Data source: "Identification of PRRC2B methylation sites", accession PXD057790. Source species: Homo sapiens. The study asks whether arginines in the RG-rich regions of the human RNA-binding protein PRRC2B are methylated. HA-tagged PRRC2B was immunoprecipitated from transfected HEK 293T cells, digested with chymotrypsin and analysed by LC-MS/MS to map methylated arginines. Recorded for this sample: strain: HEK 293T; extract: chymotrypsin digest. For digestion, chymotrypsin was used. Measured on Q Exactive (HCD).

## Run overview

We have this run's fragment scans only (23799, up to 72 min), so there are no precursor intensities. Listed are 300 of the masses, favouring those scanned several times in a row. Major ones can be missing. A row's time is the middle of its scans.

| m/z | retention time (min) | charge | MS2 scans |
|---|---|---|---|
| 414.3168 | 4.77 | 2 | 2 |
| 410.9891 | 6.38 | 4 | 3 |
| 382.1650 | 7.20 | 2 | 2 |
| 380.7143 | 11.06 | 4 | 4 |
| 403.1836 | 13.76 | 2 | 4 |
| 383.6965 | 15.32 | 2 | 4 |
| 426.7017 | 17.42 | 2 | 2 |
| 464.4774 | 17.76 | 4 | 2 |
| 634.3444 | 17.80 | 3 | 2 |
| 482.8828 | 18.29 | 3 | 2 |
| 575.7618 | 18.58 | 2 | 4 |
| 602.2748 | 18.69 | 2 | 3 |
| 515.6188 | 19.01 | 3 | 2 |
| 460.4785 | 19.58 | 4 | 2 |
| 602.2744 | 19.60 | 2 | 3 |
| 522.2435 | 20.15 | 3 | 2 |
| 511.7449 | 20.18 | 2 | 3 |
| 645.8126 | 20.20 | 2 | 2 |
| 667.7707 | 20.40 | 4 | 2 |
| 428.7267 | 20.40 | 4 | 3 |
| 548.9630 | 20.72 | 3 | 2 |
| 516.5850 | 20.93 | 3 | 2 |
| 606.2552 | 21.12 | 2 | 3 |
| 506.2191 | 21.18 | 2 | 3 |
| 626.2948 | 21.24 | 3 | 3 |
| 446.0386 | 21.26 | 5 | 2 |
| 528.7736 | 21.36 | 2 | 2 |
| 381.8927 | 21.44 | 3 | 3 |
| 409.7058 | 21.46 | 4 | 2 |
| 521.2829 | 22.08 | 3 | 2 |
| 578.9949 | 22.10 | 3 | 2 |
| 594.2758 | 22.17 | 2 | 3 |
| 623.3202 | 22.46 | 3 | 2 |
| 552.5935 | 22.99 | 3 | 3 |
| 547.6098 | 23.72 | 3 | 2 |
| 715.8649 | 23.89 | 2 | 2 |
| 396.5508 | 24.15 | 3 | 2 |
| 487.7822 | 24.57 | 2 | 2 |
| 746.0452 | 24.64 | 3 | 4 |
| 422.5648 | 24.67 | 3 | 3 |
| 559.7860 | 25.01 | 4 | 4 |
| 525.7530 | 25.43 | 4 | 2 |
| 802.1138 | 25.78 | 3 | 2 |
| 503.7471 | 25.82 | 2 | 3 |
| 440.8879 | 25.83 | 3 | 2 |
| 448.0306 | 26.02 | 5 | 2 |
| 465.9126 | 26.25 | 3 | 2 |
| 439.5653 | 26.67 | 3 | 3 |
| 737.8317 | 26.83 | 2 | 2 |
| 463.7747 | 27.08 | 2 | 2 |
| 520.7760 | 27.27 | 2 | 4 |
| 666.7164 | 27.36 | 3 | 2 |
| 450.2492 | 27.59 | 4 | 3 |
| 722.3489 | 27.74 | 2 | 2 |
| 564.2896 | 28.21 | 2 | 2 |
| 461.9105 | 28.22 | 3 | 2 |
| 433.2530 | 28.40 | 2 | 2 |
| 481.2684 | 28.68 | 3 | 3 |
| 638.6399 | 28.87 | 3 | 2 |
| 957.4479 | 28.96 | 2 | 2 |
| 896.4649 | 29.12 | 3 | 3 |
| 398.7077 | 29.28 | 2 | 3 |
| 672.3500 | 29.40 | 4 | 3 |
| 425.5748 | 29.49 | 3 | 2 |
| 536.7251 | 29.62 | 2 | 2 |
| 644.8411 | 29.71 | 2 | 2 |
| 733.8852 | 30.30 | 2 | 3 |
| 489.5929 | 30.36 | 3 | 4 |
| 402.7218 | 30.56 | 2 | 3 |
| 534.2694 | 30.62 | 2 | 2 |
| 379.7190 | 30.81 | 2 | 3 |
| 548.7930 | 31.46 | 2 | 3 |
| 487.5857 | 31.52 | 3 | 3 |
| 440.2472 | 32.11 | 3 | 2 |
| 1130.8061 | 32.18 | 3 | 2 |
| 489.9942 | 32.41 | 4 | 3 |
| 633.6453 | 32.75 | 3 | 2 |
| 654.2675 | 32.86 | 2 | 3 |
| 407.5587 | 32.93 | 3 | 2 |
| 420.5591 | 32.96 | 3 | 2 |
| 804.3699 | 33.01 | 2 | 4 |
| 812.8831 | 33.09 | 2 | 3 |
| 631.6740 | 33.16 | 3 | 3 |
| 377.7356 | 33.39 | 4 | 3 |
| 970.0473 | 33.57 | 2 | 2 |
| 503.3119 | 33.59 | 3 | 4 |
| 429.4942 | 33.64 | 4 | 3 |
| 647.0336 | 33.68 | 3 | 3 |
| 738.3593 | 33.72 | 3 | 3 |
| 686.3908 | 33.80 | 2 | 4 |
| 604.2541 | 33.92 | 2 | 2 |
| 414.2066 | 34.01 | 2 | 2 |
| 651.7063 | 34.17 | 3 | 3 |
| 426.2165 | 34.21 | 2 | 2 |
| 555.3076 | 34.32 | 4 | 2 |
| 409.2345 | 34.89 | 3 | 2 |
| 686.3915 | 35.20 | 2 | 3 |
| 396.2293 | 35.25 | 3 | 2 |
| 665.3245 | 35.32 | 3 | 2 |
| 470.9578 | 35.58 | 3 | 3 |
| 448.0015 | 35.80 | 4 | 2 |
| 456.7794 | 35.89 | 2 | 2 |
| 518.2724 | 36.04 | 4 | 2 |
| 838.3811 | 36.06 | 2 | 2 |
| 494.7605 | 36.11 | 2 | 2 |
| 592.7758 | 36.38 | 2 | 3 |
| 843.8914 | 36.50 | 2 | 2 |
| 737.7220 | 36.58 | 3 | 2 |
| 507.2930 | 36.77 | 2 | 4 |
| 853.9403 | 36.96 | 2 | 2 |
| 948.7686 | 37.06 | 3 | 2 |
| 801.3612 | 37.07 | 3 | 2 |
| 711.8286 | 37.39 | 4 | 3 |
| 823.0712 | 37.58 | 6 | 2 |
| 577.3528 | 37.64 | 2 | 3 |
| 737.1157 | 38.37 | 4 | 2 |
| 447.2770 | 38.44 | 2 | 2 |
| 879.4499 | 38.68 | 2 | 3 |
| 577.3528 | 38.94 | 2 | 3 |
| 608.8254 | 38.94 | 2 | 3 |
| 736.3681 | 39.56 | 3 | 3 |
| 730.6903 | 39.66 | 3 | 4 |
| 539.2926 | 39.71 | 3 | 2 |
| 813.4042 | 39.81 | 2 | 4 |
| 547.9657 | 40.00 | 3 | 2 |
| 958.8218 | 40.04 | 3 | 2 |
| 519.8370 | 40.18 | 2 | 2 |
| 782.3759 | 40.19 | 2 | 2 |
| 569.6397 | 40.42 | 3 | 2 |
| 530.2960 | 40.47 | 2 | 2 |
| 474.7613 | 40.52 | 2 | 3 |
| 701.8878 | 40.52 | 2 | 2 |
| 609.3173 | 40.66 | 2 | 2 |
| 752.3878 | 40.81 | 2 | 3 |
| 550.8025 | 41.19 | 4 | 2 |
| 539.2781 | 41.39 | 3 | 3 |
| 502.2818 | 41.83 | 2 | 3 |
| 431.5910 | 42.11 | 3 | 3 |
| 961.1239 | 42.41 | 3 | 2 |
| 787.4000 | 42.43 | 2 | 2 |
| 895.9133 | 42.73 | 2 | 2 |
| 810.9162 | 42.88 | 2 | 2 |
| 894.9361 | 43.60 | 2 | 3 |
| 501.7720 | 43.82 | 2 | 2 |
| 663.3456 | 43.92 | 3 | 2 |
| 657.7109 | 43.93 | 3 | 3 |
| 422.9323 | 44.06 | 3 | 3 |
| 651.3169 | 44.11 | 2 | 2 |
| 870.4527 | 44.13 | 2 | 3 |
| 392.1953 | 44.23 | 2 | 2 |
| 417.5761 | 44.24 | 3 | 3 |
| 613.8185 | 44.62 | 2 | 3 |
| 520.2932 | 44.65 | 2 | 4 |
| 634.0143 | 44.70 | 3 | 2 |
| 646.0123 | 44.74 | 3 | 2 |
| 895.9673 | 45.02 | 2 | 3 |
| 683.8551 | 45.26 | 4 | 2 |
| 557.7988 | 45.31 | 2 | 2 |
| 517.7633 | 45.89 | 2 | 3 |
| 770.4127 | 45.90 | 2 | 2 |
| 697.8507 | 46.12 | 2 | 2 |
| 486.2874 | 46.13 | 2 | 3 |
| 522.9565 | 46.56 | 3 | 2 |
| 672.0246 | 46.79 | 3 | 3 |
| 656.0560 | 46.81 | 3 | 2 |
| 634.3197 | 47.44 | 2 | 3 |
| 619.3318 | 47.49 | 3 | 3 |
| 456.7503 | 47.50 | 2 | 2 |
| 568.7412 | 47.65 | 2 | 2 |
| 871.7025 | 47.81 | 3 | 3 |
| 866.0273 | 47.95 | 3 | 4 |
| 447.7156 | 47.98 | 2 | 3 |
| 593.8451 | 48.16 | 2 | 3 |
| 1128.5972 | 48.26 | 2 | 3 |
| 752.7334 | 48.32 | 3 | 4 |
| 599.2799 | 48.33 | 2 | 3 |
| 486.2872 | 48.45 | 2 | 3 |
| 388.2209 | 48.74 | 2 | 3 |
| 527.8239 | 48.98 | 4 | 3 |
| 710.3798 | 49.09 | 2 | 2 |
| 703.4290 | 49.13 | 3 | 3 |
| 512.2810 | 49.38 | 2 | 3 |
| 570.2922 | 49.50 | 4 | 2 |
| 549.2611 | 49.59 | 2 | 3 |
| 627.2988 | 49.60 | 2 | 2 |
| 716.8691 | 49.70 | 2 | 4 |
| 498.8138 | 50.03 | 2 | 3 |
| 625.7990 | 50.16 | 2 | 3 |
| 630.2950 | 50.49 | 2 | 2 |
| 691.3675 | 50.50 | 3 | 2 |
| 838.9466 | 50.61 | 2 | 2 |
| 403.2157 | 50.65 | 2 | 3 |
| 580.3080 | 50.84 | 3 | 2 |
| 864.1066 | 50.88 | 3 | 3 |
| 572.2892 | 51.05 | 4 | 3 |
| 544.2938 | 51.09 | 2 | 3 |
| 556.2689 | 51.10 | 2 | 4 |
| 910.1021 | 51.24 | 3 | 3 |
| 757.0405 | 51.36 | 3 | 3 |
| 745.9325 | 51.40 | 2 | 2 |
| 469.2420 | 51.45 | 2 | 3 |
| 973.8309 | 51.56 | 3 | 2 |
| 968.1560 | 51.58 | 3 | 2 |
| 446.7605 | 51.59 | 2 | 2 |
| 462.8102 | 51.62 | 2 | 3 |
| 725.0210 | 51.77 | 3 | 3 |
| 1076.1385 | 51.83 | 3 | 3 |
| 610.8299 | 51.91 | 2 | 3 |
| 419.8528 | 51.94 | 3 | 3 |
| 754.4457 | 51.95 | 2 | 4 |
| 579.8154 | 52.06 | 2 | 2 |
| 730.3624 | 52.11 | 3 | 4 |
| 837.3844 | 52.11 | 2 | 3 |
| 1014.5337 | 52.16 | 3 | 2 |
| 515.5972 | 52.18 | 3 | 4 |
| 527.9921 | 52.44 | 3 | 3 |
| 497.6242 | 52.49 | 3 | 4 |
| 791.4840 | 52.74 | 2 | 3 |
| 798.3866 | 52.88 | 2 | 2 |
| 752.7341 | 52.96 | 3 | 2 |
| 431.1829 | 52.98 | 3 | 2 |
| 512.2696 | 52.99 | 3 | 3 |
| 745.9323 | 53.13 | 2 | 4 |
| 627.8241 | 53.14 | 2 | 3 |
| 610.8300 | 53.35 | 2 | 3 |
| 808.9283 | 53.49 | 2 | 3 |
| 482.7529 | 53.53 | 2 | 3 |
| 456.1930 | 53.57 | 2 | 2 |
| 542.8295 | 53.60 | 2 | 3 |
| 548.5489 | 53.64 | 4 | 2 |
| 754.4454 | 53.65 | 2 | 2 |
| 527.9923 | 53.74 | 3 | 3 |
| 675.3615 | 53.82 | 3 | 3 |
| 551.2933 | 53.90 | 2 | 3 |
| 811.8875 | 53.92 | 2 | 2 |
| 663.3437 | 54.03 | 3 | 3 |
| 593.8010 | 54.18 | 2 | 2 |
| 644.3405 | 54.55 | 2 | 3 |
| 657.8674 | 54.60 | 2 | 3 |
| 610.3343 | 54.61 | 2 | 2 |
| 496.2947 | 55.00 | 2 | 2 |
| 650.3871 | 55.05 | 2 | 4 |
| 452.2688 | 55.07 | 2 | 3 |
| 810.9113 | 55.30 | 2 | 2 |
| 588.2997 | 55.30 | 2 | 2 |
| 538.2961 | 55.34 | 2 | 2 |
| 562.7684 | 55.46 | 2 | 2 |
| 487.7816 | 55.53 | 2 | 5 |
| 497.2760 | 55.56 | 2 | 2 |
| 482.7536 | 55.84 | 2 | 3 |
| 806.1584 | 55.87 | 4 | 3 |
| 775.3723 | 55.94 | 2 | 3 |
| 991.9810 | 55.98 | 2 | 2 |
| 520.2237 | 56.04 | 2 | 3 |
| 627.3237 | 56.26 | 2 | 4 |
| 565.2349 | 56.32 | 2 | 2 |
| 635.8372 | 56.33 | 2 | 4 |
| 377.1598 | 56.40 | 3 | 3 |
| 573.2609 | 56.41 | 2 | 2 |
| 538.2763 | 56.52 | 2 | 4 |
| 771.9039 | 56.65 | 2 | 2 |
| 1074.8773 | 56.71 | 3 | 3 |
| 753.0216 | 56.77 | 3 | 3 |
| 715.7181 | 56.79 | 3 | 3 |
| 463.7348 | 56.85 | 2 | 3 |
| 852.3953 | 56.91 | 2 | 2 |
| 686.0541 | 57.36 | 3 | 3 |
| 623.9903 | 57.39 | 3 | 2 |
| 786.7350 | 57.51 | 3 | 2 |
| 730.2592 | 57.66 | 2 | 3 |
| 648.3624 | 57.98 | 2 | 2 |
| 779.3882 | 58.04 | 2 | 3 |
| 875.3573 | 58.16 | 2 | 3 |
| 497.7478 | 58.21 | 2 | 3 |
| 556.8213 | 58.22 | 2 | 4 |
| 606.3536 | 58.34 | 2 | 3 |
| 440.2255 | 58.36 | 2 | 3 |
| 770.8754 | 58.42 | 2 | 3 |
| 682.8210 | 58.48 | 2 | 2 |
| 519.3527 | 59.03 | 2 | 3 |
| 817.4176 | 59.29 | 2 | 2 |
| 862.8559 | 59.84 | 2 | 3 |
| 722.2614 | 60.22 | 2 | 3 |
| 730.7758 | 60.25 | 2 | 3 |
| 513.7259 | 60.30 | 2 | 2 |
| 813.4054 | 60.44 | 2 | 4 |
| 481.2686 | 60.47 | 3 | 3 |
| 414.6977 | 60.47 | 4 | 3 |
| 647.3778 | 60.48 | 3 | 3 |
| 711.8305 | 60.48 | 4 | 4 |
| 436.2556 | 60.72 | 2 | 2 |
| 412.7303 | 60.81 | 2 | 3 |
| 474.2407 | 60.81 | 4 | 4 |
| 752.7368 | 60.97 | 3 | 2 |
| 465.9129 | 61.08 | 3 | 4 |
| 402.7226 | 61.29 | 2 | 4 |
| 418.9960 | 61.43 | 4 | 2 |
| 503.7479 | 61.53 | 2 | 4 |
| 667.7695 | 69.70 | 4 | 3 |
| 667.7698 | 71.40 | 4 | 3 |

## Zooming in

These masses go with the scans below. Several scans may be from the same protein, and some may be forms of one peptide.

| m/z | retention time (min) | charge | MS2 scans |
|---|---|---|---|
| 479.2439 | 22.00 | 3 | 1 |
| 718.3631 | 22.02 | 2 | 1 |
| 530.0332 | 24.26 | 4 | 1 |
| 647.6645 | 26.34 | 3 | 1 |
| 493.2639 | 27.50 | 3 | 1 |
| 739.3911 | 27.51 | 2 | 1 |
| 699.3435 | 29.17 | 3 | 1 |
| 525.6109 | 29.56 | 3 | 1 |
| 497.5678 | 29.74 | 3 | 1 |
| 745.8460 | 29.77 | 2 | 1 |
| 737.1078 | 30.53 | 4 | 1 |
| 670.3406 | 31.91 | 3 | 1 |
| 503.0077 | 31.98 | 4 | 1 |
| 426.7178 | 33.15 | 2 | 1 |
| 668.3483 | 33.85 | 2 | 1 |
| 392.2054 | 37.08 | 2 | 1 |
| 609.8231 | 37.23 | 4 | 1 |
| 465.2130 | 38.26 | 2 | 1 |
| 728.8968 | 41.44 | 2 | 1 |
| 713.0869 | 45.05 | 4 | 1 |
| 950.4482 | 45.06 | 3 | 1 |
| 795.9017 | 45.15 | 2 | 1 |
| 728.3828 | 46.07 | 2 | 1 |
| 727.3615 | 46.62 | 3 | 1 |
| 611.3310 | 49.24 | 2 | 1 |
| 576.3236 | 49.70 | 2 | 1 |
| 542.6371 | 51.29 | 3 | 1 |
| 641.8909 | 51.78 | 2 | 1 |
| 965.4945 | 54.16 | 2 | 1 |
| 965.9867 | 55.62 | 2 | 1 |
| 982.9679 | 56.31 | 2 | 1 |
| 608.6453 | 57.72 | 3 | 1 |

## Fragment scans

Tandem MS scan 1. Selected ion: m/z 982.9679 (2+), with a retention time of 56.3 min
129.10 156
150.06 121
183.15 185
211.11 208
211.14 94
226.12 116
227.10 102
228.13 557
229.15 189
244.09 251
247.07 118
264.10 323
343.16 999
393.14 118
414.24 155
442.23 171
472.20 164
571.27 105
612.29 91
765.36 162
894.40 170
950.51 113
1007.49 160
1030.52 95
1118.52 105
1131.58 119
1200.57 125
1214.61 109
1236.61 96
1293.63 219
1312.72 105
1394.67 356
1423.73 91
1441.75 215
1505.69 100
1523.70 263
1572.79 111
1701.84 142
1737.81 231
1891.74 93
Peptide: VQDVETGTQLEKLMENM - high
Annotation: [(343.16, "b3"), (228.13, "b2"), (1394.67, "y12"), (264.10, "y2"), (1523.70, "y13"), (244.09, "int(QD)"), (1737.81, "y15"), (1293.63, "y11"), (1441.75, "b13"), (211.11, "b2-NH3"), (442.23, "b4"), (894.40, "y7"), (472.20, "int(QDVE)"), (765.36, "y6"), (1007.49, "y8"), (1701.84, "b15"), (1200.57, "b11"), (150.06, "y1"), (247.07, "y2-NH3"), (393.14, "y3"), (1572.79, "b14"), (1118.52, "y9-NH3"), (571.27, "b5"), (1505.69, "y13-H2O"), (1236.61, "y10"), (1423.73, "b13-H2O")]

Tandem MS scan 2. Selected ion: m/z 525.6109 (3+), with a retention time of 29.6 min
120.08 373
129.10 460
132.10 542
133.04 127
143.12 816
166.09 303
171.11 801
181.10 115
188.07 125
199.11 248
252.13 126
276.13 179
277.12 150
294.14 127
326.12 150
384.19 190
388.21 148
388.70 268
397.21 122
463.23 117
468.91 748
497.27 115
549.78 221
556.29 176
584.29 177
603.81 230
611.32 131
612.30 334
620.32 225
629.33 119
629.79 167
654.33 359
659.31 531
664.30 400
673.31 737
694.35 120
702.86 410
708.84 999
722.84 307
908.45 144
Peptide: VAPTANLDQKDKQF - high
Annotation: [(143.12, "a2"), (171.11, "b2"), (468.91, "y12³⁺"), (702.86, "y12²⁺"), (120.08, "immonium F"), (654.33, "y11²⁺"), (612.30, "int(PTANLD)"), (166.09, "y1"), (388.70, "y6-NH3²⁺"), (603.81, "y10²⁺"), (384.19, "int(PTAN)"), (276.13, "y2-H2O"), (277.12, "y2-NH3"), (388.21, "y6-H2O²⁺"), (908.45, "y7"), (294.14, "y2"), (397.21, "y6²⁺"), (694.35, "y12-NH3²⁺"), (497.27, "int(PTANL)")]

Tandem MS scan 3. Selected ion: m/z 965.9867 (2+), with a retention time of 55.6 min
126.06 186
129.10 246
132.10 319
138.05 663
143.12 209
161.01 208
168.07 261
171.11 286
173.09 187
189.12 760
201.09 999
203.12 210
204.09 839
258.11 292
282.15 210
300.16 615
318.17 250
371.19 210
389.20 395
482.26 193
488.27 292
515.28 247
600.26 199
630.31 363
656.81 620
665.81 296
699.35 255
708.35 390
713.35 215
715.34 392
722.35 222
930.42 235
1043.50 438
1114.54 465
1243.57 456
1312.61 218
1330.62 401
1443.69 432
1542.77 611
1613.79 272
Peptide: LGKDTN(+0.98)GENIAESLVAEGL - fairly high
Annotation: [(201.09, "int(AE)"), (189.12, "y2"), (656.81, "b13-H2O²⁺"), (300.16, "y3-H2O"), (1542.77, "b15"), (1114.54, "b11"), (1243.57, "b12"), (1043.50, "b10"), (1443.69, "b14"), (1330.62, "b13"), (389.20, "y4"), (630.31, "b6"), (132.10, "y1"), (665.81, "b13²⁺"), (488.27, "y5"), (258.11, "int(AEG)"), (171.11, "b2"), (1613.79, "b16"), (318.17, "y3"), (515.28, "b5"), (930.42, "b9"), (722.35, "b14²⁺"), (1312.61, "b13-H2O"), (713.35, "b14-H2O²⁺"), (371.19, "y4-H2O"), (143.12, "a2"), (173.09, "int(AE-CO)")]

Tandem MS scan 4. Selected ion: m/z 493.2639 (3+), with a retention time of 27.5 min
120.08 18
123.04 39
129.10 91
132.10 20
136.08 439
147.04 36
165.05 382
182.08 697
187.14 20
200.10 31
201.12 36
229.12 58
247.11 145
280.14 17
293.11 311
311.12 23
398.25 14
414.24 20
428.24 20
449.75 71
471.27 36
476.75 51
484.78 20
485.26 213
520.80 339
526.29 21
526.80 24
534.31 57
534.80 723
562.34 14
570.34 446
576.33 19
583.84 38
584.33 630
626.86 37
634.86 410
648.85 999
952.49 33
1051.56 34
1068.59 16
Peptide: LQRAGRSEAVVEY - high
Annotation: [(648.85, "b12²⁺"), (534.80, "b10²⁺"), (182.08, "y1"), (584.33, "b11²⁺"), (136.08, "immonium Y"), (293.11, "y2-H2O"), (485.26, "b9²⁺"), (449.75, "b8²⁺"), (229.12, "int(VE)"), (476.75, "b9-NH3²⁺"), (201.12, "int(VE-CO)"), (1051.56, "b10-NH3"), (952.49, "b9-NH3"), (311.12, "y2"), (526.29, "b10-NH3²⁺"), (1068.59, "b10"), (398.25, "b3")]

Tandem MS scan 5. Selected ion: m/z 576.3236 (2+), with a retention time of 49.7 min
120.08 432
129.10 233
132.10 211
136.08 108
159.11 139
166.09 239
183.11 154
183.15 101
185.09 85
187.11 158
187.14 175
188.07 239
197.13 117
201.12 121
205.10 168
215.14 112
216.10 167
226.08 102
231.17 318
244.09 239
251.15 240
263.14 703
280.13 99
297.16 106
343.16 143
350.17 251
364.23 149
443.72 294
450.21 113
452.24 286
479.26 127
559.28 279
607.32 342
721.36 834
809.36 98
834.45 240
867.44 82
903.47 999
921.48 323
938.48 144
Peptide: LHIDGANLSVL - high
Annotation: [(903.47, "b9-H2O"), (721.36, "b7"), (607.32, "b6"), (921.48, "b9"), (231.17, "y2"), (452.24, "b9-H2O²⁺"), (251.15, "b2"), (834.45, "b8"), (244.09, "int(DGA)"), (132.10, "y1"), (187.11, "int(SV)"), (183.11, "int(LS-H2O)"), (364.23, "b3"), (159.11, "int(SV-CO)"), (479.26, "b4"), (201.12, "int(LS)")]

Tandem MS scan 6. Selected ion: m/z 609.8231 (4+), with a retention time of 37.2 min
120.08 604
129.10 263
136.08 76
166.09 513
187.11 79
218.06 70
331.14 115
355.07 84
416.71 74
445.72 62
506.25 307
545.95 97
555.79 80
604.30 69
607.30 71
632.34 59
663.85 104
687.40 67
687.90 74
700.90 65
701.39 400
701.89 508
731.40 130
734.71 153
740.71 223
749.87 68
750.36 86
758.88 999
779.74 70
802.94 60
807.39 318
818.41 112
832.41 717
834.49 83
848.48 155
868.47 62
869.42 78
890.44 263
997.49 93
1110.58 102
Peptide: VDSHHQKPVNAIIEHVRDGSVV - fairly high
Annotation: [(832.41, "b7"), (506.25, "b9-NH3²⁺"), (740.71, "b20³⁺"), (731.40, "y7"), (663.85, "b12²⁺"), (1110.58, "y10"), (997.49, "y9"), (187.11, "a2"), (416.71, "b7²⁺"), (607.30, "b11²⁺"), (779.74, "y21³⁺"), (868.47, "y8"), (802.94, "y15²⁺"), (632.34, "y6")]

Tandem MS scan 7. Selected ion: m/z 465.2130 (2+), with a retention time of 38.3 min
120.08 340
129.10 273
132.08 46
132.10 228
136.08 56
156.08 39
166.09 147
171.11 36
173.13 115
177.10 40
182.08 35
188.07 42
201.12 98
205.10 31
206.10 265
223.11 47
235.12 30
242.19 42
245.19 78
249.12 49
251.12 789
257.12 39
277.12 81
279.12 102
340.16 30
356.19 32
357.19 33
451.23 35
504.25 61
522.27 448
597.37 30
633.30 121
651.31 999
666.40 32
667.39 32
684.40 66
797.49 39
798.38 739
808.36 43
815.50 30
Peptide: MFEAREF - fairly high
Annotation: [(651.31, "y5"), (251.12, "a2"), (798.38, "y6"), (522.27, "y4"), (120.08, "immonium F"), (166.09, "y1"), (633.30, "y5-H2O"), (279.12, "b2"), (277.12, "y2-H2O"), (451.23, "y3"), (357.19, "int(EAR)")]

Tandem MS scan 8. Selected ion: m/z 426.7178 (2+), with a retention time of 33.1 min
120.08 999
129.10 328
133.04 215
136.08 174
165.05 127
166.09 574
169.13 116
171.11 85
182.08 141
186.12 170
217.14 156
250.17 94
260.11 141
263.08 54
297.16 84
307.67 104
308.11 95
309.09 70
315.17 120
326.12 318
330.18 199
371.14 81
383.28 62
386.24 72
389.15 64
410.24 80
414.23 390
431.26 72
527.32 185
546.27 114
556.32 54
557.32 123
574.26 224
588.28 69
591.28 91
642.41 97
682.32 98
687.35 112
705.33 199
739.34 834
Peptide: IGKEVC(+57.02)F - low
Annotation: [(120.08, "immonium F"), (739.34, "y6"), (166.09, "y1"), (414.23, "int(GKEV)"), (326.12, "y2"), (133.04, "immonium C(cam)"), (527.32, "b5"), (186.12, "int(GK)"), (260.11, "int(VC(+57.02))"), (315.17, "int(GKE)"), (687.35, "b6"), (682.32, "y5"), (308.11, "y2-H2O"), (171.11, "b2"), (297.16, "int(GKE-H2O)"), (371.14, "int(EVC(+57.02)-H2O)"), (410.24, "b4-H2O"), (389.15, "int(EVC(+57.02))")]

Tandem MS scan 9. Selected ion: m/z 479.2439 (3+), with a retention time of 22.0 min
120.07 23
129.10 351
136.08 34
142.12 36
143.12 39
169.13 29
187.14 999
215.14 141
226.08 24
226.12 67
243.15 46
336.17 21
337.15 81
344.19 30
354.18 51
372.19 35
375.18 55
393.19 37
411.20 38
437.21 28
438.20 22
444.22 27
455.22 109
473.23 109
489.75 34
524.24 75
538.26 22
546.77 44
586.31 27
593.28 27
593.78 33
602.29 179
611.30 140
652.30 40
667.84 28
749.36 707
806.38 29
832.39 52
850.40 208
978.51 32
Peptide: TIENKTPQGREY - high
Annotation: [(187.14, "a2"), (749.36, "y6"), (850.40, "y7"), (602.29, "y10-H2O²⁺"), (215.14, "b2"), (611.30, "y10²⁺"), (473.23, "int(ENKT)"), (524.24, "y4"), (226.12, "int(PQ)"), (375.18, "y6²⁺"), (832.39, "y7-H2O"), (354.18, "int(ENK-H2O)"), (243.15, "int(NK)"), (546.77, "y9²⁺"), (652.30, "y5"), (372.19, "int(ENK)"), (136.08, "immonium Y"), (489.75, "y8²⁺"), (978.51, "y8"), (344.19, "int(NKT)"), (667.84, "y11²⁺"), (586.31, "b5"), (538.26, "y9-NH3²⁺")]

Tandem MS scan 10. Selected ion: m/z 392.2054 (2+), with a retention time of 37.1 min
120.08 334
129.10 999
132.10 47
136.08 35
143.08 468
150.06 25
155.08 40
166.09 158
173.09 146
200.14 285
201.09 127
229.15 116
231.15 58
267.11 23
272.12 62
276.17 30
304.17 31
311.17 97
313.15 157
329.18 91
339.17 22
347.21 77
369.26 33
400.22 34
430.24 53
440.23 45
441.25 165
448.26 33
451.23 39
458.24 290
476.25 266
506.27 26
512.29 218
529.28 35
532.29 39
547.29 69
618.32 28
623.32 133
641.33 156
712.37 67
Peptide: AAEAKFF - high
Annotation: [(143.08, "b2"), (120.08, "immonium F"), (476.25, "int(EAKF)"), (512.29, "y4"), (441.25, "y3"), (166.09, "y1"), (313.15, "y2"), (641.33, "y5"), (623.32, "y5-H2O"), (311.17, "int(EAK-H2O)"), (329.18, "int(EAK)"), (347.21, "int(AKF)"), (712.37, "y6"), (272.12, "b3"), (400.22, "int(AEAK)"), (618.32, "b6")]

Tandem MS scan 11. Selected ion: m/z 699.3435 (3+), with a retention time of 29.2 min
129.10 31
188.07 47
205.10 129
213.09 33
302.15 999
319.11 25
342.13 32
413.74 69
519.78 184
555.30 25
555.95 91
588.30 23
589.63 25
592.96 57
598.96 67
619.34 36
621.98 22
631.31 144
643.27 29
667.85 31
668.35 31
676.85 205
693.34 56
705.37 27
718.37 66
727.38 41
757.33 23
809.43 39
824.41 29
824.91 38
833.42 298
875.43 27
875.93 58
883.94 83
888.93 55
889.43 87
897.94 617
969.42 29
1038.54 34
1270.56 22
Peptide: ARRAAATQPDAKDTPDEPW - high
Annotation: [(302.15, "y2"), (897.94, "b17²⁺"), (833.42, "b16²⁺"), (676.85, "b13²⁺"), (519.78, "b10²⁺"), (205.10, "y1"), (889.43, "b17-NH3²⁺"), (413.74, "b8²⁺"), (718.37, "b14-H2O²⁺"), (693.34, "precursor-H2O³⁺"), (888.93, "b17-H2O²⁺"), (727.38, "b14²⁺"), (809.43, "b8-NH3"), (824.91, "b16-NH3²⁺"), (619.34, "b12²⁺"), (1038.54, "b10"), (213.09, "int(PD)"), (342.13, "int(PDE)"), (668.35, "b13-H2O²⁺ M+1"), (667.85, "b13-H2O²⁺"), (824.41, "b16-H2O²⁺"), (643.27, "y5"), (555.30, "b11²⁺"), (1270.56, "y11")]

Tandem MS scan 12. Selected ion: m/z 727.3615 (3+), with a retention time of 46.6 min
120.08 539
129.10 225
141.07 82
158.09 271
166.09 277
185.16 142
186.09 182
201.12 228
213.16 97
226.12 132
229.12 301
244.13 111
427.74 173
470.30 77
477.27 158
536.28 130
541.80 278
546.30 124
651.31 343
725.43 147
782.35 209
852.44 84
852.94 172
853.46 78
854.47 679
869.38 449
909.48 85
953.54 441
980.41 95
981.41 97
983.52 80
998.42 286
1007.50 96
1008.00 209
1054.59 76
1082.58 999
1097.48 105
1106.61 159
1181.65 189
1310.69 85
Peptide: VLQREVEVEVESMDKAGNF as its M+1 isotope - high
Annotation: [(1082.58, "b9"), (854.47, "b7"), (120.08, "immonium F"), (869.38, "y8"), (953.54, "b8"), (651.31, "y6"), (229.12, "int(EV)"), (998.42, "y9"), (541.80, "b9²⁺"), (166.09, "y1"), (201.12, "int(EV-CO)"), (1008.00, "b18²⁺ M+1"), (782.35, "y7"), (1181.65, "b10"), (427.74, "b7²⁺"), (477.27, "b8²⁺"), (725.43, "b6"), (185.16, "a2"), (536.28, "y5"), (244.13, "int(DK)"), (1097.48, "y10"), (213.16, "b2"), (981.41, "y9-NH3"), (1007.50, "b18²⁺"), (980.41, "y9-H2O"), (1310.69, "b11"), (1054.59, "a9")]

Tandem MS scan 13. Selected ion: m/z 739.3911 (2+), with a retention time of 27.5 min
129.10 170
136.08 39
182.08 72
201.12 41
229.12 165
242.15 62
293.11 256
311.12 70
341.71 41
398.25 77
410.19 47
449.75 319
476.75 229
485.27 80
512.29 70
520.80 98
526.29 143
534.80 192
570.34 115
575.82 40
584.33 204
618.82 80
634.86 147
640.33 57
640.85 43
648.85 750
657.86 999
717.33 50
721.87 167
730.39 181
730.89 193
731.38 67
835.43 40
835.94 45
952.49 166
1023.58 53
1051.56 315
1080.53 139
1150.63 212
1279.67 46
Same neutral mass as scan 4, in a different charge state and at about the same time. Recurring here: that scan's b3, b8²⁺, b9²⁺, b10²⁺, b11²⁺, b12²⁺, y1 and y2.
Peptide: LQRAGRSEAVVEY - high
Annotation: [(648.85, "b12²⁺"), (449.75, "b8²⁺"), (1051.56, "b10-NH3"), (293.11, "y2-H2O"), (476.75, "b9-NH3²⁺"), (1150.63, "b11-NH3"), (584.33, "b11²⁺"), (730.89, "precursor-H2O²⁺ M+1"), (534.80, "b10²⁺"), (730.39, "precursor-H2O²⁺"), (952.49, "b9-NH3"), (229.12, "int(VE)"), (526.29, "b10-NH3²⁺"), (1080.53, "y10"), (618.82, "y11²⁺"), (485.27, "b9²⁺"), (398.25, "b3"), (182.08, "y1"), (311.12, "y2"), (242.15, "b2"), (410.19, "y3"), (1279.67, "b12-NH3"), (201.12, "int(VE-CO)"), (341.71, "b6²⁺"), (575.82, "b11-NH3²⁺"), (136.08, "immonium Y")]

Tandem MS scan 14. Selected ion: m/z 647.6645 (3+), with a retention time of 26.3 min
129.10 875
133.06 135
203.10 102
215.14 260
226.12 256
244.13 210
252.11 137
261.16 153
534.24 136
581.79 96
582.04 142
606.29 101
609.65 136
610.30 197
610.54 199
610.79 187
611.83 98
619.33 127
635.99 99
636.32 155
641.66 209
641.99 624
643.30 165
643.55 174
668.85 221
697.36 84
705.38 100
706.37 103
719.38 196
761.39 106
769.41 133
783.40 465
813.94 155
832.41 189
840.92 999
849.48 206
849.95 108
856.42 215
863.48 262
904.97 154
Peptide: SSIRPPRLEGENTQDKN - fairly high
Annotation: [(840.92, "b15²⁺"), (641.99, "precursor-NH3³⁺"), (783.40, "b14²⁺"), (668.85, "b12²⁺"), (244.13, "y2-NH3"), (641.66, "precursor-H2O³⁺"), (719.38, "b13²⁺"), (832.41, "b15-NH3²⁺"), (904.97, "b16²⁺"), (261.16, "y2"), (133.06, "y1"), (611.83, "b11²⁺")]

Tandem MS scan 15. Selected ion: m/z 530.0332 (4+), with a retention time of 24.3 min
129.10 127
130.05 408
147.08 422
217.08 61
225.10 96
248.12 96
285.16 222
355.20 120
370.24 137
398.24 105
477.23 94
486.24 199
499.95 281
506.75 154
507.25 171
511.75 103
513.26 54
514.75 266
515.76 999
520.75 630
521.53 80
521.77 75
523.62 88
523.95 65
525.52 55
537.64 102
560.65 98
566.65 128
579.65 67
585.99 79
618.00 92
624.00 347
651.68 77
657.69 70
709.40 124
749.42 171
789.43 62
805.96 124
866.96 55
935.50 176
Peptide: HSKKEVPIHRVADISGDTQ - fairly high
Annotation: [(147.08, "y1"), (130.05, "y1-NH3"), (624.00, "b17³⁺"), (499.95, "b13³⁺"), (935.50, "b17²⁺"), (749.42, "b13²⁺"), (566.65, "b15³⁺"), (805.96, "b14²⁺"), (709.40, "b6"), (355.20, "b6²⁺"), (537.64, "b14³⁺"), (248.12, "y2"), (225.10, "b2"), (657.69, "b18³⁺"), (789.43, "b7-NH3"), (217.08, "int(DT)")]

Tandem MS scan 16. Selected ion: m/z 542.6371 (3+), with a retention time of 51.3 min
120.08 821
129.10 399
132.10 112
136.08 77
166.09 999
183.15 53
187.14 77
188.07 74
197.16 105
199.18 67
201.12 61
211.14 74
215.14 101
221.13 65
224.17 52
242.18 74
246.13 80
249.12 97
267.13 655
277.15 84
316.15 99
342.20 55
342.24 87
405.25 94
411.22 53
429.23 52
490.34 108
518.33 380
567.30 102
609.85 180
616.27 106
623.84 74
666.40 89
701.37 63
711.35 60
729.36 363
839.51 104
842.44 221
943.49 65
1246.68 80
Peptide: KLYLPKETC(+57.02)LITF - high
Annotation: [(166.09, "y1"), (120.08, "immonium F"), (267.13, "y2"), (518.33, "b4"), (729.36, "int(PKETC(+57.02)L)"), (490.34, "a4"), (616.27, "int(PKETC(+57.02))"), (567.30, "b9²⁺"), (215.14, "int(IT)"), (249.12, "y2-H2O"), (405.25, "b3"), (277.15, "int(LY)"), (1246.68, "b10"), (136.08, "immonium Y"), (187.14, "int(IT-CO)"), (623.84, "b10²⁺"), (211.14, "int(LP)"), (242.18, "b2"), (183.15, "int(LP-CO)"), (224.17, "b2-H2O")]

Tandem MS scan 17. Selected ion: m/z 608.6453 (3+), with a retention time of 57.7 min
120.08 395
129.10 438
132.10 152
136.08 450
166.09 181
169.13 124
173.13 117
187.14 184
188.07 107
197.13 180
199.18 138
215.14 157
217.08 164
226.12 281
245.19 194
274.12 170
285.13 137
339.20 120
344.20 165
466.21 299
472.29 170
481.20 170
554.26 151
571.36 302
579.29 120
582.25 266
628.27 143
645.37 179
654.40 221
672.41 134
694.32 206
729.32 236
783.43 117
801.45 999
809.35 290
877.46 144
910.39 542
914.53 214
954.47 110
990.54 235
Peptide: KPVFVTEITDDLHFY - high
Annotation: [(801.45, "b7"), (910.39, "y7"), (136.08, "immonium Y"), (120.08, "immonium F"), (571.36, "b5"), (466.21, "y3"), (809.35, "y6"), (654.40, "b6-H2O"), (914.53, "b8"), (694.32, "y5"), (187.14, "int(IT-CO)"), (197.13, "int(PV)"), (481.20, "int(DDLH)"), (472.29, "b4"), (344.20, "int(PVF)"), (217.08, "int(TD)"), (215.14, "int(IT)"), (285.13, "int(HF)"), (672.41, "b6"), (169.13, "int(PV-CO)"), (579.29, "y4"), (783.43, "b7-H2O")]

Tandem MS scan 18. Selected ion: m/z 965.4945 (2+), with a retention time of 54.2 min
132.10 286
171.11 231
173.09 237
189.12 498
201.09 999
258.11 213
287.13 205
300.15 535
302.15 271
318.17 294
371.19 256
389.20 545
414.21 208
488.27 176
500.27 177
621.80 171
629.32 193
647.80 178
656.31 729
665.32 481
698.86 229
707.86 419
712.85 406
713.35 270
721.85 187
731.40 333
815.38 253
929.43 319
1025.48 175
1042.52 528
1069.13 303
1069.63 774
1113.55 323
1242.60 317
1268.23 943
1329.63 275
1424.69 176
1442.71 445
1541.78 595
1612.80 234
Relative to scan 3, this peptide measures about 0.98 Da lighter. Recurring here: scan 3's b2, y1, y2, y3, y4 and y5. Shifted by that mass: scan 3's b6 to 629.32, b9 to 929.43, b10 to 1042.52, b11 to 1113.55, b12 to 1242.60.
Peptide: LGKDTNGENIAESLVAEGL - high
Annotation: [(201.09, "int(AE)"), (656.31, "b13-H2O²⁺"), (1541.78, "b15"), (389.20, "y4"), (300.15, "y3-H2O"), (1042.52, "b10"), (189.12, "y2"), (665.32, "b13²⁺"), (1442.71, "b14"), (712.85, "b14-H2O²⁺"), (1113.55, "b11"), (929.43, "b9"), (1242.60, "b12"), (318.17, "y3"), (132.10, "y1"), (1329.63, "b13"), (713.35, "b14-NH3²⁺"), (371.19, "y4-H2O"), (815.38, "b8"), (173.09, "int(AE-CO)"), (171.11, "b2"), (258.11, "int(AEG)"), (629.32, "b6"), (721.85, "b14²⁺"), (488.27, "y5"), (1424.69, "b14-H2O"), (1025.48, "b10-NH3"), (621.80, "b12²⁺")]

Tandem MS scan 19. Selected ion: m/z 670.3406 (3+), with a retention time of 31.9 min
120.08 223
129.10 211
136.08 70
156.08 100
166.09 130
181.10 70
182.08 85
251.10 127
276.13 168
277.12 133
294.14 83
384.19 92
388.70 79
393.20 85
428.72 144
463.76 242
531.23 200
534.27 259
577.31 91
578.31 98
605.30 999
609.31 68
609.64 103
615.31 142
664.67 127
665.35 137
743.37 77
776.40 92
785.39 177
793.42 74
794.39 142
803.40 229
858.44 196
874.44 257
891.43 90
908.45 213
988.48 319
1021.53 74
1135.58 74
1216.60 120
Against scan 2, this peptide measures about 434.19 Da heavier. The peaks in common include scan 2's y1, y2 and y7. Shifted by that mass: that scan's b2 to 605.30 (b5 here).
Peptide: RDYVAPTANLDQKDKQF - high
Annotation: [(605.30, "b5"), (988.48, "b9"), (534.27, "b4"), (874.44, "b8"), (803.40, "b7"), (120.08, "immonium F"), (908.45, "y7"), (858.44, "b15²⁺"), (785.39, "b7-H2O"), (276.13, "y2-H2O"), (428.72, "b8-H2O²⁺"), (794.39, "b14²⁺"), (277.12, "y2-NH3"), (166.09, "y1"), (664.67, "precursor-NH3³⁺"), (1216.60, "b11"), (384.19, "int(PTAN)"), (776.40, "y6-NH3"), (577.31, "a5"), (393.20, "b7-H2O²⁺"), (294.14, "y2"), (388.70, "y6-NH3²⁺"), (1135.58, "y9"), (1021.53, "y8"), (793.42, "y6"), (136.08, "immonium Y")]

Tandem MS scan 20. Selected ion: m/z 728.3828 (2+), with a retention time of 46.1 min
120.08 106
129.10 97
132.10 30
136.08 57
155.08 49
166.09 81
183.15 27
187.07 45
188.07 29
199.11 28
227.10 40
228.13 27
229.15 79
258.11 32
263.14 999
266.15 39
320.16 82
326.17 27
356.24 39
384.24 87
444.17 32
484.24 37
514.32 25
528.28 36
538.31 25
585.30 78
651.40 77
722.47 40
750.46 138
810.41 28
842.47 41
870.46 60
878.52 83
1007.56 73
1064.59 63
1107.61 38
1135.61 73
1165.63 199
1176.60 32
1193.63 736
Peptide: RNLPGLVQEGEPF - high
Annotation: [(263.14, "y2"), (1193.63, "b11"), (1165.63, "a11"), (750.46, "b7"), (120.08, "immonium F"), (384.24, "b3"), (878.52, "b8"), (166.09, "y1"), (651.40, "b6"), (1007.56, "b9"), (1064.59, "b10"), (155.08, "int(PG)"), (187.07, "int(EG)"), (722.47, "a7"), (227.10, "int(EP)"), (356.24, "a3"), (1176.60, "b11-NH3"), (444.17, "int(QEGE)"), (258.11, "int(QE)"), (199.11, "int(EP-CO)"), (228.13, "int(NL)"), (538.31, "b5")]

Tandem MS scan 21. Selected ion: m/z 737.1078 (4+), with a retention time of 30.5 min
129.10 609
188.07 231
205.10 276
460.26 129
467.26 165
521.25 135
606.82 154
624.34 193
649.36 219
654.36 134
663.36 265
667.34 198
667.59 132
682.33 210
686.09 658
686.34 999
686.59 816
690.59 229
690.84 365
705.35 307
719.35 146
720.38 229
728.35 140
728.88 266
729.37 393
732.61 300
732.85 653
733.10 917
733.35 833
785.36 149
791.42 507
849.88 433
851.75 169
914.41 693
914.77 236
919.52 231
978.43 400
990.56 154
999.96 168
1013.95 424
Peptide: RANNPEQNRLSEC(+57.02)EEQAKAAKKGMW - high
Annotation: [(733.10, "precursor-NH3⁴⁺ M+1"), (733.35, "precursor-NH3⁴⁺ M+2"), (732.85, "precursor-NH3⁴⁺"), (791.42, "y7"), (849.88, "b14²⁺"), (1013.95, "b17²⁺"), (978.43, "b16²⁺"), (705.35, "b12²⁺"), (732.61, "precursor-H2O⁴⁺"), (205.10, "y1"), (919.52, "y8"), (720.38, "y6"), (682.33, "b6"), (624.34, "y11²⁺"), (851.75, "b22³⁺"), (990.56, "y9"), (785.36, "b13²⁺"), (521.25, "y4"), (460.26, "y8²⁺")]

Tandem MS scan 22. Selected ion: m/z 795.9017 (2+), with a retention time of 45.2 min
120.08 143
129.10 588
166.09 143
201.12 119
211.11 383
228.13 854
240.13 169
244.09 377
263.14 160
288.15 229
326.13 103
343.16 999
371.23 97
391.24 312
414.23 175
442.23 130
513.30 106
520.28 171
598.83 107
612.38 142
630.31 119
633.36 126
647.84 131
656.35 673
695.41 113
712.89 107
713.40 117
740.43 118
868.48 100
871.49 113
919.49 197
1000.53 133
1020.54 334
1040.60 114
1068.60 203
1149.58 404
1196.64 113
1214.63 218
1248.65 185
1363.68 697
Against scan 1, this peptide measures about 374.13 Da lighter. Recurring here: that scan's b2, b3 and b4. Shifted by that mass: scan 1's y6 to 391.24 (y3 here), y7 to 520.28 (y4 here), y8 to 633.36 (y5 here), y11 to 919.49 (y8 here), y12 to 1020.54 (y9 here).
Peptide: VQDVETGTQLEKLM - fairly high
Annotation: [(343.16, "b3"), (228.13, "b2"), (1363.68, "y12"), (1149.58, "y10"), (211.11, "b2-NH3"), (244.09, "int(QD)"), (1020.54, "y9"), (391.24, "y3"), (919.49, "y8"), (1248.65, "y11"), (414.23, "a4"), (520.28, "y4"), (263.14, "y2"), (442.23, "b4"), (633.36, "y5"), (326.13, "b3-NH3"), (371.23, "int(LEK)")]

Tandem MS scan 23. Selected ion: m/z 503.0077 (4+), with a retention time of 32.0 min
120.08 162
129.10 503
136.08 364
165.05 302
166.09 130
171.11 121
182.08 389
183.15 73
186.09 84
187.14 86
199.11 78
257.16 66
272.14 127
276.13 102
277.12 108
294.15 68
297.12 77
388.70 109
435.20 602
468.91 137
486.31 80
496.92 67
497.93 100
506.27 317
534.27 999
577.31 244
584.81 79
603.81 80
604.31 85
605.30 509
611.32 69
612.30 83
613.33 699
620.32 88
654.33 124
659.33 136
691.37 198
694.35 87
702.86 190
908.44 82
Same neutral mass as scan 19, in a different charge state and at about the same time. Recurring here: that scan's b4, b5, y1, y2 and y7.
Peptide: RDYVAPTANLDQKDKQF - high
Annotation: [(534.27, "b4"), (435.20, "b3"), (605.30, "b5"), (136.08, "immonium Y"), (506.27, "a4"), (577.31, "a5"), (702.86, "y12²⁺"), (120.08, "immonium F"), (468.91, "y12³⁺"), (166.09, "y1"), (272.14, "b2"), (654.33, "y11²⁺"), (171.11, "int(VA)"), (388.70, "y6-NH3²⁺"), (277.12, "y2-NH3"), (276.13, "y2-H2O"), (694.35, "y12-NH3²⁺"), (604.31, "y10²⁺ M+1"), (186.09, "int(AN)"), (612.30, "int(PTANLD)"), (908.44, "y7"), (603.81, "y10²⁺"), (199.11, "int(PT)"), (294.15, "y2"), (257.16, "int(QK)")]

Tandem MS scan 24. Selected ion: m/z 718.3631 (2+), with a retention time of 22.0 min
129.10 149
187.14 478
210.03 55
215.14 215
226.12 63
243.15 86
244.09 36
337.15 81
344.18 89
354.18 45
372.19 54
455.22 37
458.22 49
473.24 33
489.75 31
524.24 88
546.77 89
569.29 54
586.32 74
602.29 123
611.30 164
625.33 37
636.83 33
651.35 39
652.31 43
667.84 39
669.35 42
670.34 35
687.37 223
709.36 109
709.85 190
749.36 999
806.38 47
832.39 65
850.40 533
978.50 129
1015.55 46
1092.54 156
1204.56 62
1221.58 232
The same neutral mass as scan 9, in a different charge state and at about the same time. Shared peaks include scan 9's y4, y6, y7, y8, y8²⁺, y9²⁺, y10²⁺ and y11²⁺.
Peptide: TIENKTPQGREY - high
Annotation: [(749.36, "y6"), (850.40, "y7"), (187.14, "a2"), (1221.58, "y10"), (687.37, "b6"), (215.14, "b2"), (709.85, "precursor-NH3²⁺"), (611.30, "y10²⁺"), (1092.54, "y9"), (978.50, "y8"), (602.29, "y10-H2O²⁺"), (709.36, "precursor-H2O²⁺"), (546.77, "y9²⁺"), (344.18, "b3"), (524.24, "y4"), (243.15, "int(NK)"), (586.32, "b5"), (832.39, "y7-H2O"), (226.12, "int(PQ)"), (1204.56, "y10-NH3"), (372.19, "int(ENK)"), (569.29, "b5-NH3"), (458.22, "b4"), (354.18, "int(ENK-H2O)"), (669.35, "b6-H2O"), (667.84, "y11²⁺"), (244.09, "int(EN)"), (670.34, "b6-NH3"), (473.24, "int(ENKT)"), (489.75, "y8²⁺")]

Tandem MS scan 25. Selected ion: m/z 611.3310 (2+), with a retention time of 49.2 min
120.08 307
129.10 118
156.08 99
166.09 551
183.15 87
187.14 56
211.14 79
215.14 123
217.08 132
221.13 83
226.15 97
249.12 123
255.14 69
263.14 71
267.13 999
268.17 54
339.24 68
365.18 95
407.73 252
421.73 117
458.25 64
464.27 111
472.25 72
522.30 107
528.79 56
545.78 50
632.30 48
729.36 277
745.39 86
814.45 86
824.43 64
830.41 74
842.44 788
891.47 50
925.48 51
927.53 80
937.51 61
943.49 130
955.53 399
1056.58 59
Compared with scan 16, the neutral mass is about 404.24 Da lighter. The peaks in common include scan 16's y1 and y2. Shifted by that mass, divided by the ion's charge: that scan's b9²⁺ to 365.18 (b6²⁺ here), b10 to 842.44 (b7 here), b10²⁺ to 421.73 (b7²⁺ here).
Peptide: LPKETC(+57.02)LITF - high
Annotation: [(267.13, "y2"), (842.44, "b7"), (166.09, "y1"), (955.53, "b8"), (120.08, "immonium F"), (729.36, "b6"), (249.12, "y2-H2O"), (215.14, "int(IT)"), (421.73, "b7²⁺"), (226.15, "int(PK)"), (365.18, "b6²⁺"), (183.15, "a2"), (814.45, "a7"), (927.53, "a8"), (211.14, "b2"), (339.24, "b3"), (824.43, "b7-H2O"), (937.51, "b8-H2O"), (1056.58, "b9"), (528.79, "b9²⁺"), (187.14, "int(IT-CO)"), (545.78, "y9-H2O²⁺")]

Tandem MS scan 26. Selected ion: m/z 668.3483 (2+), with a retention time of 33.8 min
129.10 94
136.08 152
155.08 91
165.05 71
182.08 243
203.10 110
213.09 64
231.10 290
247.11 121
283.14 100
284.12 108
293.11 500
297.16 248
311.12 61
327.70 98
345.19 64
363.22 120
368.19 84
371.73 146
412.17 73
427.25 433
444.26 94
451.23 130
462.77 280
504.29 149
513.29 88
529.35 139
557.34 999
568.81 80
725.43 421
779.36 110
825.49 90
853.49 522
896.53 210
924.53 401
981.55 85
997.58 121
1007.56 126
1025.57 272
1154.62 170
Peptide: STRVLPAQATEY - high
Annotation: [(557.34, "b5"), (853.49, "b8"), (293.11, "y2-H2O"), (427.25, "b8²⁺"), (725.43, "b7"), (924.53, "b9"), (231.10, "int(TE)"), (462.77, "b9²⁺"), (1025.57, "b10"), (297.16, "int(PAQ)"), (182.08, "y1"), (896.53, "a9"), (1154.62, "b11"), (136.08, "immonium Y"), (504.29, "b10-H2O²⁺"), (529.35, "a5"), (1007.56, "b10-H2O"), (997.58, "a10"), (363.22, "b7²⁺"), (203.10, "int(TE-CO)"), (779.36, "y7"), (327.70, "b6²⁺"), (444.26, "b4"), (825.49, "a8"), (513.29, "b10²⁺"), (368.19, "int(PAQA)"), (568.81, "b11-H2O²⁺"), (412.17, "y3"), (345.19, "b3"), (213.09, "int(TE-H2O)"), (311.12, "y2")]

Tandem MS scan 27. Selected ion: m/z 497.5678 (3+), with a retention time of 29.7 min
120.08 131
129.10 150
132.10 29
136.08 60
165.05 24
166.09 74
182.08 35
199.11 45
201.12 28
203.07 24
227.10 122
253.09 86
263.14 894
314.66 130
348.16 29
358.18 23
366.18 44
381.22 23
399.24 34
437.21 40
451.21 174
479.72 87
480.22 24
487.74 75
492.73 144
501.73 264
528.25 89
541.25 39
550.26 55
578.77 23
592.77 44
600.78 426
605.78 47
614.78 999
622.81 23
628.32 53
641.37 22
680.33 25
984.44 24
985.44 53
Peptide: RREADGSETPEPF - high
Annotation: [(614.78, "b11²⁺"), (263.14, "y2"), (501.73, "b9²⁺"), (451.21, "b8²⁺"), (492.73, "b9-H2O²⁺"), (120.08, "immonium F"), (314.66, "b5²⁺"), (227.10, "int(PE)"), (166.09, "y1"), (550.26, "b10²⁺"), (628.32, "b5"), (985.44, "b9-NH3"), (605.78, "b11-H2O²⁺"), (199.11, "int(TP)"), (541.25, "b10-H2O²⁺"), (984.44, "b9-H2O")]

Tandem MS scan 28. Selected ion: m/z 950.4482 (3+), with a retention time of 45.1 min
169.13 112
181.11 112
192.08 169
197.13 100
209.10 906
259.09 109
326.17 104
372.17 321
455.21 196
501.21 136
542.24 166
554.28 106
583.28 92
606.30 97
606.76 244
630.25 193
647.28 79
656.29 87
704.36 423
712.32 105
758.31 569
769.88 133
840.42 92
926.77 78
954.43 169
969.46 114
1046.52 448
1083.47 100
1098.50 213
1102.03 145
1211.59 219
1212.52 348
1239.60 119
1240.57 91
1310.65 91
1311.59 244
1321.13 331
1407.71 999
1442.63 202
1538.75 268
Peptide: AHYEEQPVEEVMPVLEEKERSASY - high
Annotation: [(1407.71, "y12"), (209.10, "b2"), (758.31, "b6"), (1046.52, "y18²⁺"), (704.36, "y12²⁺"), (1212.52, "b10"), (1321.13, "y22²⁺"), (372.17, "b3"), (1538.75, "y13"), (606.76, "b10²⁺"), (1311.59, "b11"), (1211.59, "y10"), (1098.50, "y9"), (1442.63, "b12"), (455.21, "int(PVEE)"), (630.25, "b5"), (954.43, "b8"), (542.24, "b9²⁺"), (1102.03, "y19-NH3²⁺"), (501.21, "b4"), (769.88, "y13²⁺"), (1239.60, "y21²⁺"), (969.46, "y8"), (181.11, "a2"), (169.13, "int(PV-CO)"), (259.09, "int(EE)"), (554.28, "int(PVEEV)"), (712.32, "y6"), (326.17, "int(PVE)"), (197.13, "int(PV)"), (1083.47, "b9"), (606.30, "y10²⁺"), (583.28, "y5"), (840.42, "y7"), (1310.65, "y11"), (656.29, "b11²⁺"), (926.77, "y23³⁺")]

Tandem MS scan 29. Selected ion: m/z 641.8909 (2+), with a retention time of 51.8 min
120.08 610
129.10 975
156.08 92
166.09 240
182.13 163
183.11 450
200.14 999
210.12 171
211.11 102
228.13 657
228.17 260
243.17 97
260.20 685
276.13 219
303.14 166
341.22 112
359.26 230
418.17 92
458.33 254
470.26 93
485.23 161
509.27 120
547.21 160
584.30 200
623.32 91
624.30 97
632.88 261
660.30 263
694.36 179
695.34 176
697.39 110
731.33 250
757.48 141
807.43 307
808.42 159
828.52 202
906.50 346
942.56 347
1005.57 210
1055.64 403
Peptide: QVLNADAIVVKL - high
Annotation: [(200.14, "a2"), (260.20, "y2"), (228.13, "b2"), (1055.64, "y10"), (942.56, "y9"), (906.50, "b9-H2O"), (807.43, "b8-H2O"), (632.88, "precursor-H2O²⁺"), (228.17, "int(VK)"), (458.33, "y4"), (359.26, "y3"), (1005.57, "b10-H2O"), (828.52, "y8"), (694.36, "b7-H2O"), (695.34, "b7-NH3"), (210.12, "b2-H2O"), (808.42, "b8-NH3"), (757.48, "y7"), (509.27, "b5-NH3"), (341.22, "b3"), (211.11, "b2-NH3"), (624.30, "b6-NH3"), (243.17, "y2-NH3"), (623.32, "b6-H2O")]

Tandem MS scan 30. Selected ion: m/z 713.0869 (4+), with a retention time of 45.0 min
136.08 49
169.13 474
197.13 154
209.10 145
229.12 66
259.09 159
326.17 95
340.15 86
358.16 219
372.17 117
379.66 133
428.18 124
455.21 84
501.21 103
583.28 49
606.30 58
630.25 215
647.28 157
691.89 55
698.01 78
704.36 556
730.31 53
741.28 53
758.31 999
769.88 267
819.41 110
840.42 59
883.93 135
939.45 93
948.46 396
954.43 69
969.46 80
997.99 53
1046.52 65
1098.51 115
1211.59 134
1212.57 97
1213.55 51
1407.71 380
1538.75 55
The same neutral mass as scan 28, in a different charge state and at about the same time. Recurring here: scan 28's y9, y10, y10²⁺, y12, y12²⁺, y13, y13²⁺ and y18²⁺.
Peptide: AHYEEQPVEEVMPVLEEKERSASY - high
Annotation: [(758.31, "b6"), (704.36, "y12²⁺"), (169.13, "int(PV-CO)"), (948.46, "y16²⁺"), (1407.71, "y12"), (769.88, "y13²⁺"), (358.16, "int(VEE)"), (630.25, "b5"), (259.09, "int(EE)"), (197.13, "int(PV)"), (209.10, "b2"), (883.93, "y15²⁺"), (1211.59, "y10"), (379.66, "b6²⁺"), (428.18, "b7²⁺"), (372.17, "b3"), (1098.51, "y9"), (819.41, "y14²⁺"), (501.21, "b4"), (326.17, "int(PVE)"), (939.45, "y16-H2O²⁺"), (340.15, "y3"), (455.21, "int(PVEE)"), (969.46, "y8"), (698.01, "y18³⁺"), (954.43, "b8"), (229.12, "int(VE)"), (1046.52, "y18²⁺"), (840.42, "y7"), (606.30, "y10²⁺"), (1538.75, "y13"), (741.28, "b6-NH3"), (730.31, "a6"), (997.99, "y17²⁺"), (136.08, "immonium Y"), (583.28, "y5")]

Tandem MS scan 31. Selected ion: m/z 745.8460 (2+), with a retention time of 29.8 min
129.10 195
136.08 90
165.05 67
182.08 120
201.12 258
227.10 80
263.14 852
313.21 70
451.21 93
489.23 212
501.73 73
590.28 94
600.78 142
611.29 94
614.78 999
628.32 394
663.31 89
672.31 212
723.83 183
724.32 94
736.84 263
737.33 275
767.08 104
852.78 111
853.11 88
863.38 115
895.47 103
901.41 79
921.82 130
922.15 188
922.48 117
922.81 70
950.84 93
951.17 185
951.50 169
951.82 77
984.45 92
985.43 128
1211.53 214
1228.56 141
The same neutral mass as scan 27, in a different charge state and at about the same time. Recurring here: scan 27's b5, b8²⁺, b9²⁺, b11²⁺ and y2.
Peptide: RREADGSETPEPF - high
Annotation: [(614.78, "b11²⁺"), (263.14, "y2"), (628.32, "b5"), (737.33, "precursor-NH3²⁺"), (736.84, "precursor-H2O²⁺"), (1211.53, "b11-NH3"), (489.23, "y4"), (1228.56, "b11"), (985.43, "b9-NH3"), (863.38, "y8"), (611.29, "b5-NH3"), (590.28, "y5"), (451.21, "b8²⁺"), (984.45, "b9-H2O"), (663.31, "b12²⁺"), (227.10, "int(PE)"), (901.41, "b8"), (501.73, "b9²⁺"), (313.21, "b2")]

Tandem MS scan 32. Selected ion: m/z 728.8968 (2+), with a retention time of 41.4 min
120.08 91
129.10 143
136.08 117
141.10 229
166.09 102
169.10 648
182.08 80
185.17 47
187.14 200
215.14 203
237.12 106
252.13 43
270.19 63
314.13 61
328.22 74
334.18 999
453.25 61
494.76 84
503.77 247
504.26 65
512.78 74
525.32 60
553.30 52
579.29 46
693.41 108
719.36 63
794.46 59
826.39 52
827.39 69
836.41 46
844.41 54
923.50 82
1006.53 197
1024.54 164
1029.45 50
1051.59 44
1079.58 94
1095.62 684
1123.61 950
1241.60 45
Peptide: IRPASPATETVPAF - high
Annotation: [(334.18, "y3"), (1123.61, "b11"), (1095.62, "a11"), (169.10, "int(PA)"), (503.77, "b10-H2O²⁺"), (141.10, "int(PA-CO)"), (1006.53, "b10-H2O"), (1024.54, "b10"), (693.41, "b7"), (237.12, "y2"), (166.09, "y1"), (120.08, "immonium F"), (923.50, "b9"), (512.78, "b10²⁺"), (504.26, "b10-NH3²⁺"), (270.19, "b2"), (453.25, "b9-H2O²⁺"), (525.32, "b5"), (794.46, "b8"), (553.30, "b11-H2O²⁺")]

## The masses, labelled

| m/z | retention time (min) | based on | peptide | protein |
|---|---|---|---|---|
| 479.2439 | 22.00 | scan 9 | TIENKTPQGREY | SND1 |
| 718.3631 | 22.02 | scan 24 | TIENKTPQGREY | SND1 |
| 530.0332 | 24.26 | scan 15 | HSKKEVPIHRVADISGDTQ | SND1 |
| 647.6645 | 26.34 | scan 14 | SSIRPPRLEGENTQDKN | SND1 |
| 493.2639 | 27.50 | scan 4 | LQRAGRSEAVVEY | SND1 |
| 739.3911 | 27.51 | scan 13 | LQRAGRSEAVVEY | SND1 |
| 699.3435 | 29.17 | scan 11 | ARRAAATQPDAKDTPDEPW | SND1 |
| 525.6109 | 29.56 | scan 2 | VAPTANLDQKDKQF | SND1 |
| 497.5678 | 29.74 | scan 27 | RREADGSETPEPF | SND1 |
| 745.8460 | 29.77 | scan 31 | RREADGSETPEPF | SND1 |
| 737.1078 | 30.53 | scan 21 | RANNPEQNRLSEC(+57.02)EEQAKAAKKGMW | SND1 |
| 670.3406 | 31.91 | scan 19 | RDYVAPTANLDQKDKQF | SND1 |
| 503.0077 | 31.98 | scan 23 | RDYVAPTANLDQKDKQF | SND1 |
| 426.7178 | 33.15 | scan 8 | IGKEVC(+57.02)F (uncertain) | SND1 (or a close relative), if the peptide is right |
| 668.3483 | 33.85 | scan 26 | STRVLPAQATEY | SND1 |
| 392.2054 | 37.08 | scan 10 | AAEAKFF | SND1 |
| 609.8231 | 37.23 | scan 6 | VDSHHQKPVNAIIEHVRDGSVV | SND1 |
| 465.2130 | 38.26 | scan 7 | MFEAREF | SND1 |
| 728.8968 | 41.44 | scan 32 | IRPASPATETVPAF | SND1 |
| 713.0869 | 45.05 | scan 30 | AHYEEQPVEEVMPVLEEKERSASY | SND1 |
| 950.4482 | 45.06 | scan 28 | AHYEEQPVEEVMPVLEEKERSASY | SND1 |
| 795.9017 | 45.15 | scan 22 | VQDVETGTQLEKLM | SND1 |
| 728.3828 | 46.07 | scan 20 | RNLPGLVQEGEPF | SND1 |
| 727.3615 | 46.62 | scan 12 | VLQREVEVEVESMDKAGNF as its M+1 isotope | SND1 |
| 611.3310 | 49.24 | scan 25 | LPKETC(+57.02)LITF | SND1 |
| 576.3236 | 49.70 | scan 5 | LHIDGANLSVL | SND1 |
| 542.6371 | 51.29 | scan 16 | KLYLPKETC(+57.02)LITF | SND1 |
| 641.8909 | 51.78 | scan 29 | QVLNADAIVVKL | SND1 |
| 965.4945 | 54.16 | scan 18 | LGKDTNGENIAESLVAEGL | SND1 |
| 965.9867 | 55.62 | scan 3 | LGKDTN(+0.98)GENIAESLVAEGL | SND1 |
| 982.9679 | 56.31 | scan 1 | VQDVETGTQLEKLMENM | SND1 |
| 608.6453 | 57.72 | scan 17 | KPVFVTEITDDLHFY | SND1 |

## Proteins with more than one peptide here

- Scans 1, 2, 3, 4, 5, 6, 7, 9, 10, 11, 12, 13, 14, 15, 16, 17, 18, 19, 20, 21, 22, 23, 24, 25, 26, 27, 28, 29, 30, 31 and 32: 25 peptides of Staphylococcal nuclease domain-containing protein 1 (SND1, Q7KZF4). These scans cover residues 60-78, 98-109, 114-132, 140-164, 187-208, 232-251, 327-343, 349-360, 371-387, 399-405, 422-435, 494-512, 521-533, 541-553, 565-577, 589-607, 611-621, 659-714 and 785-796 of its 910 residues. Scan 8 may belong here too.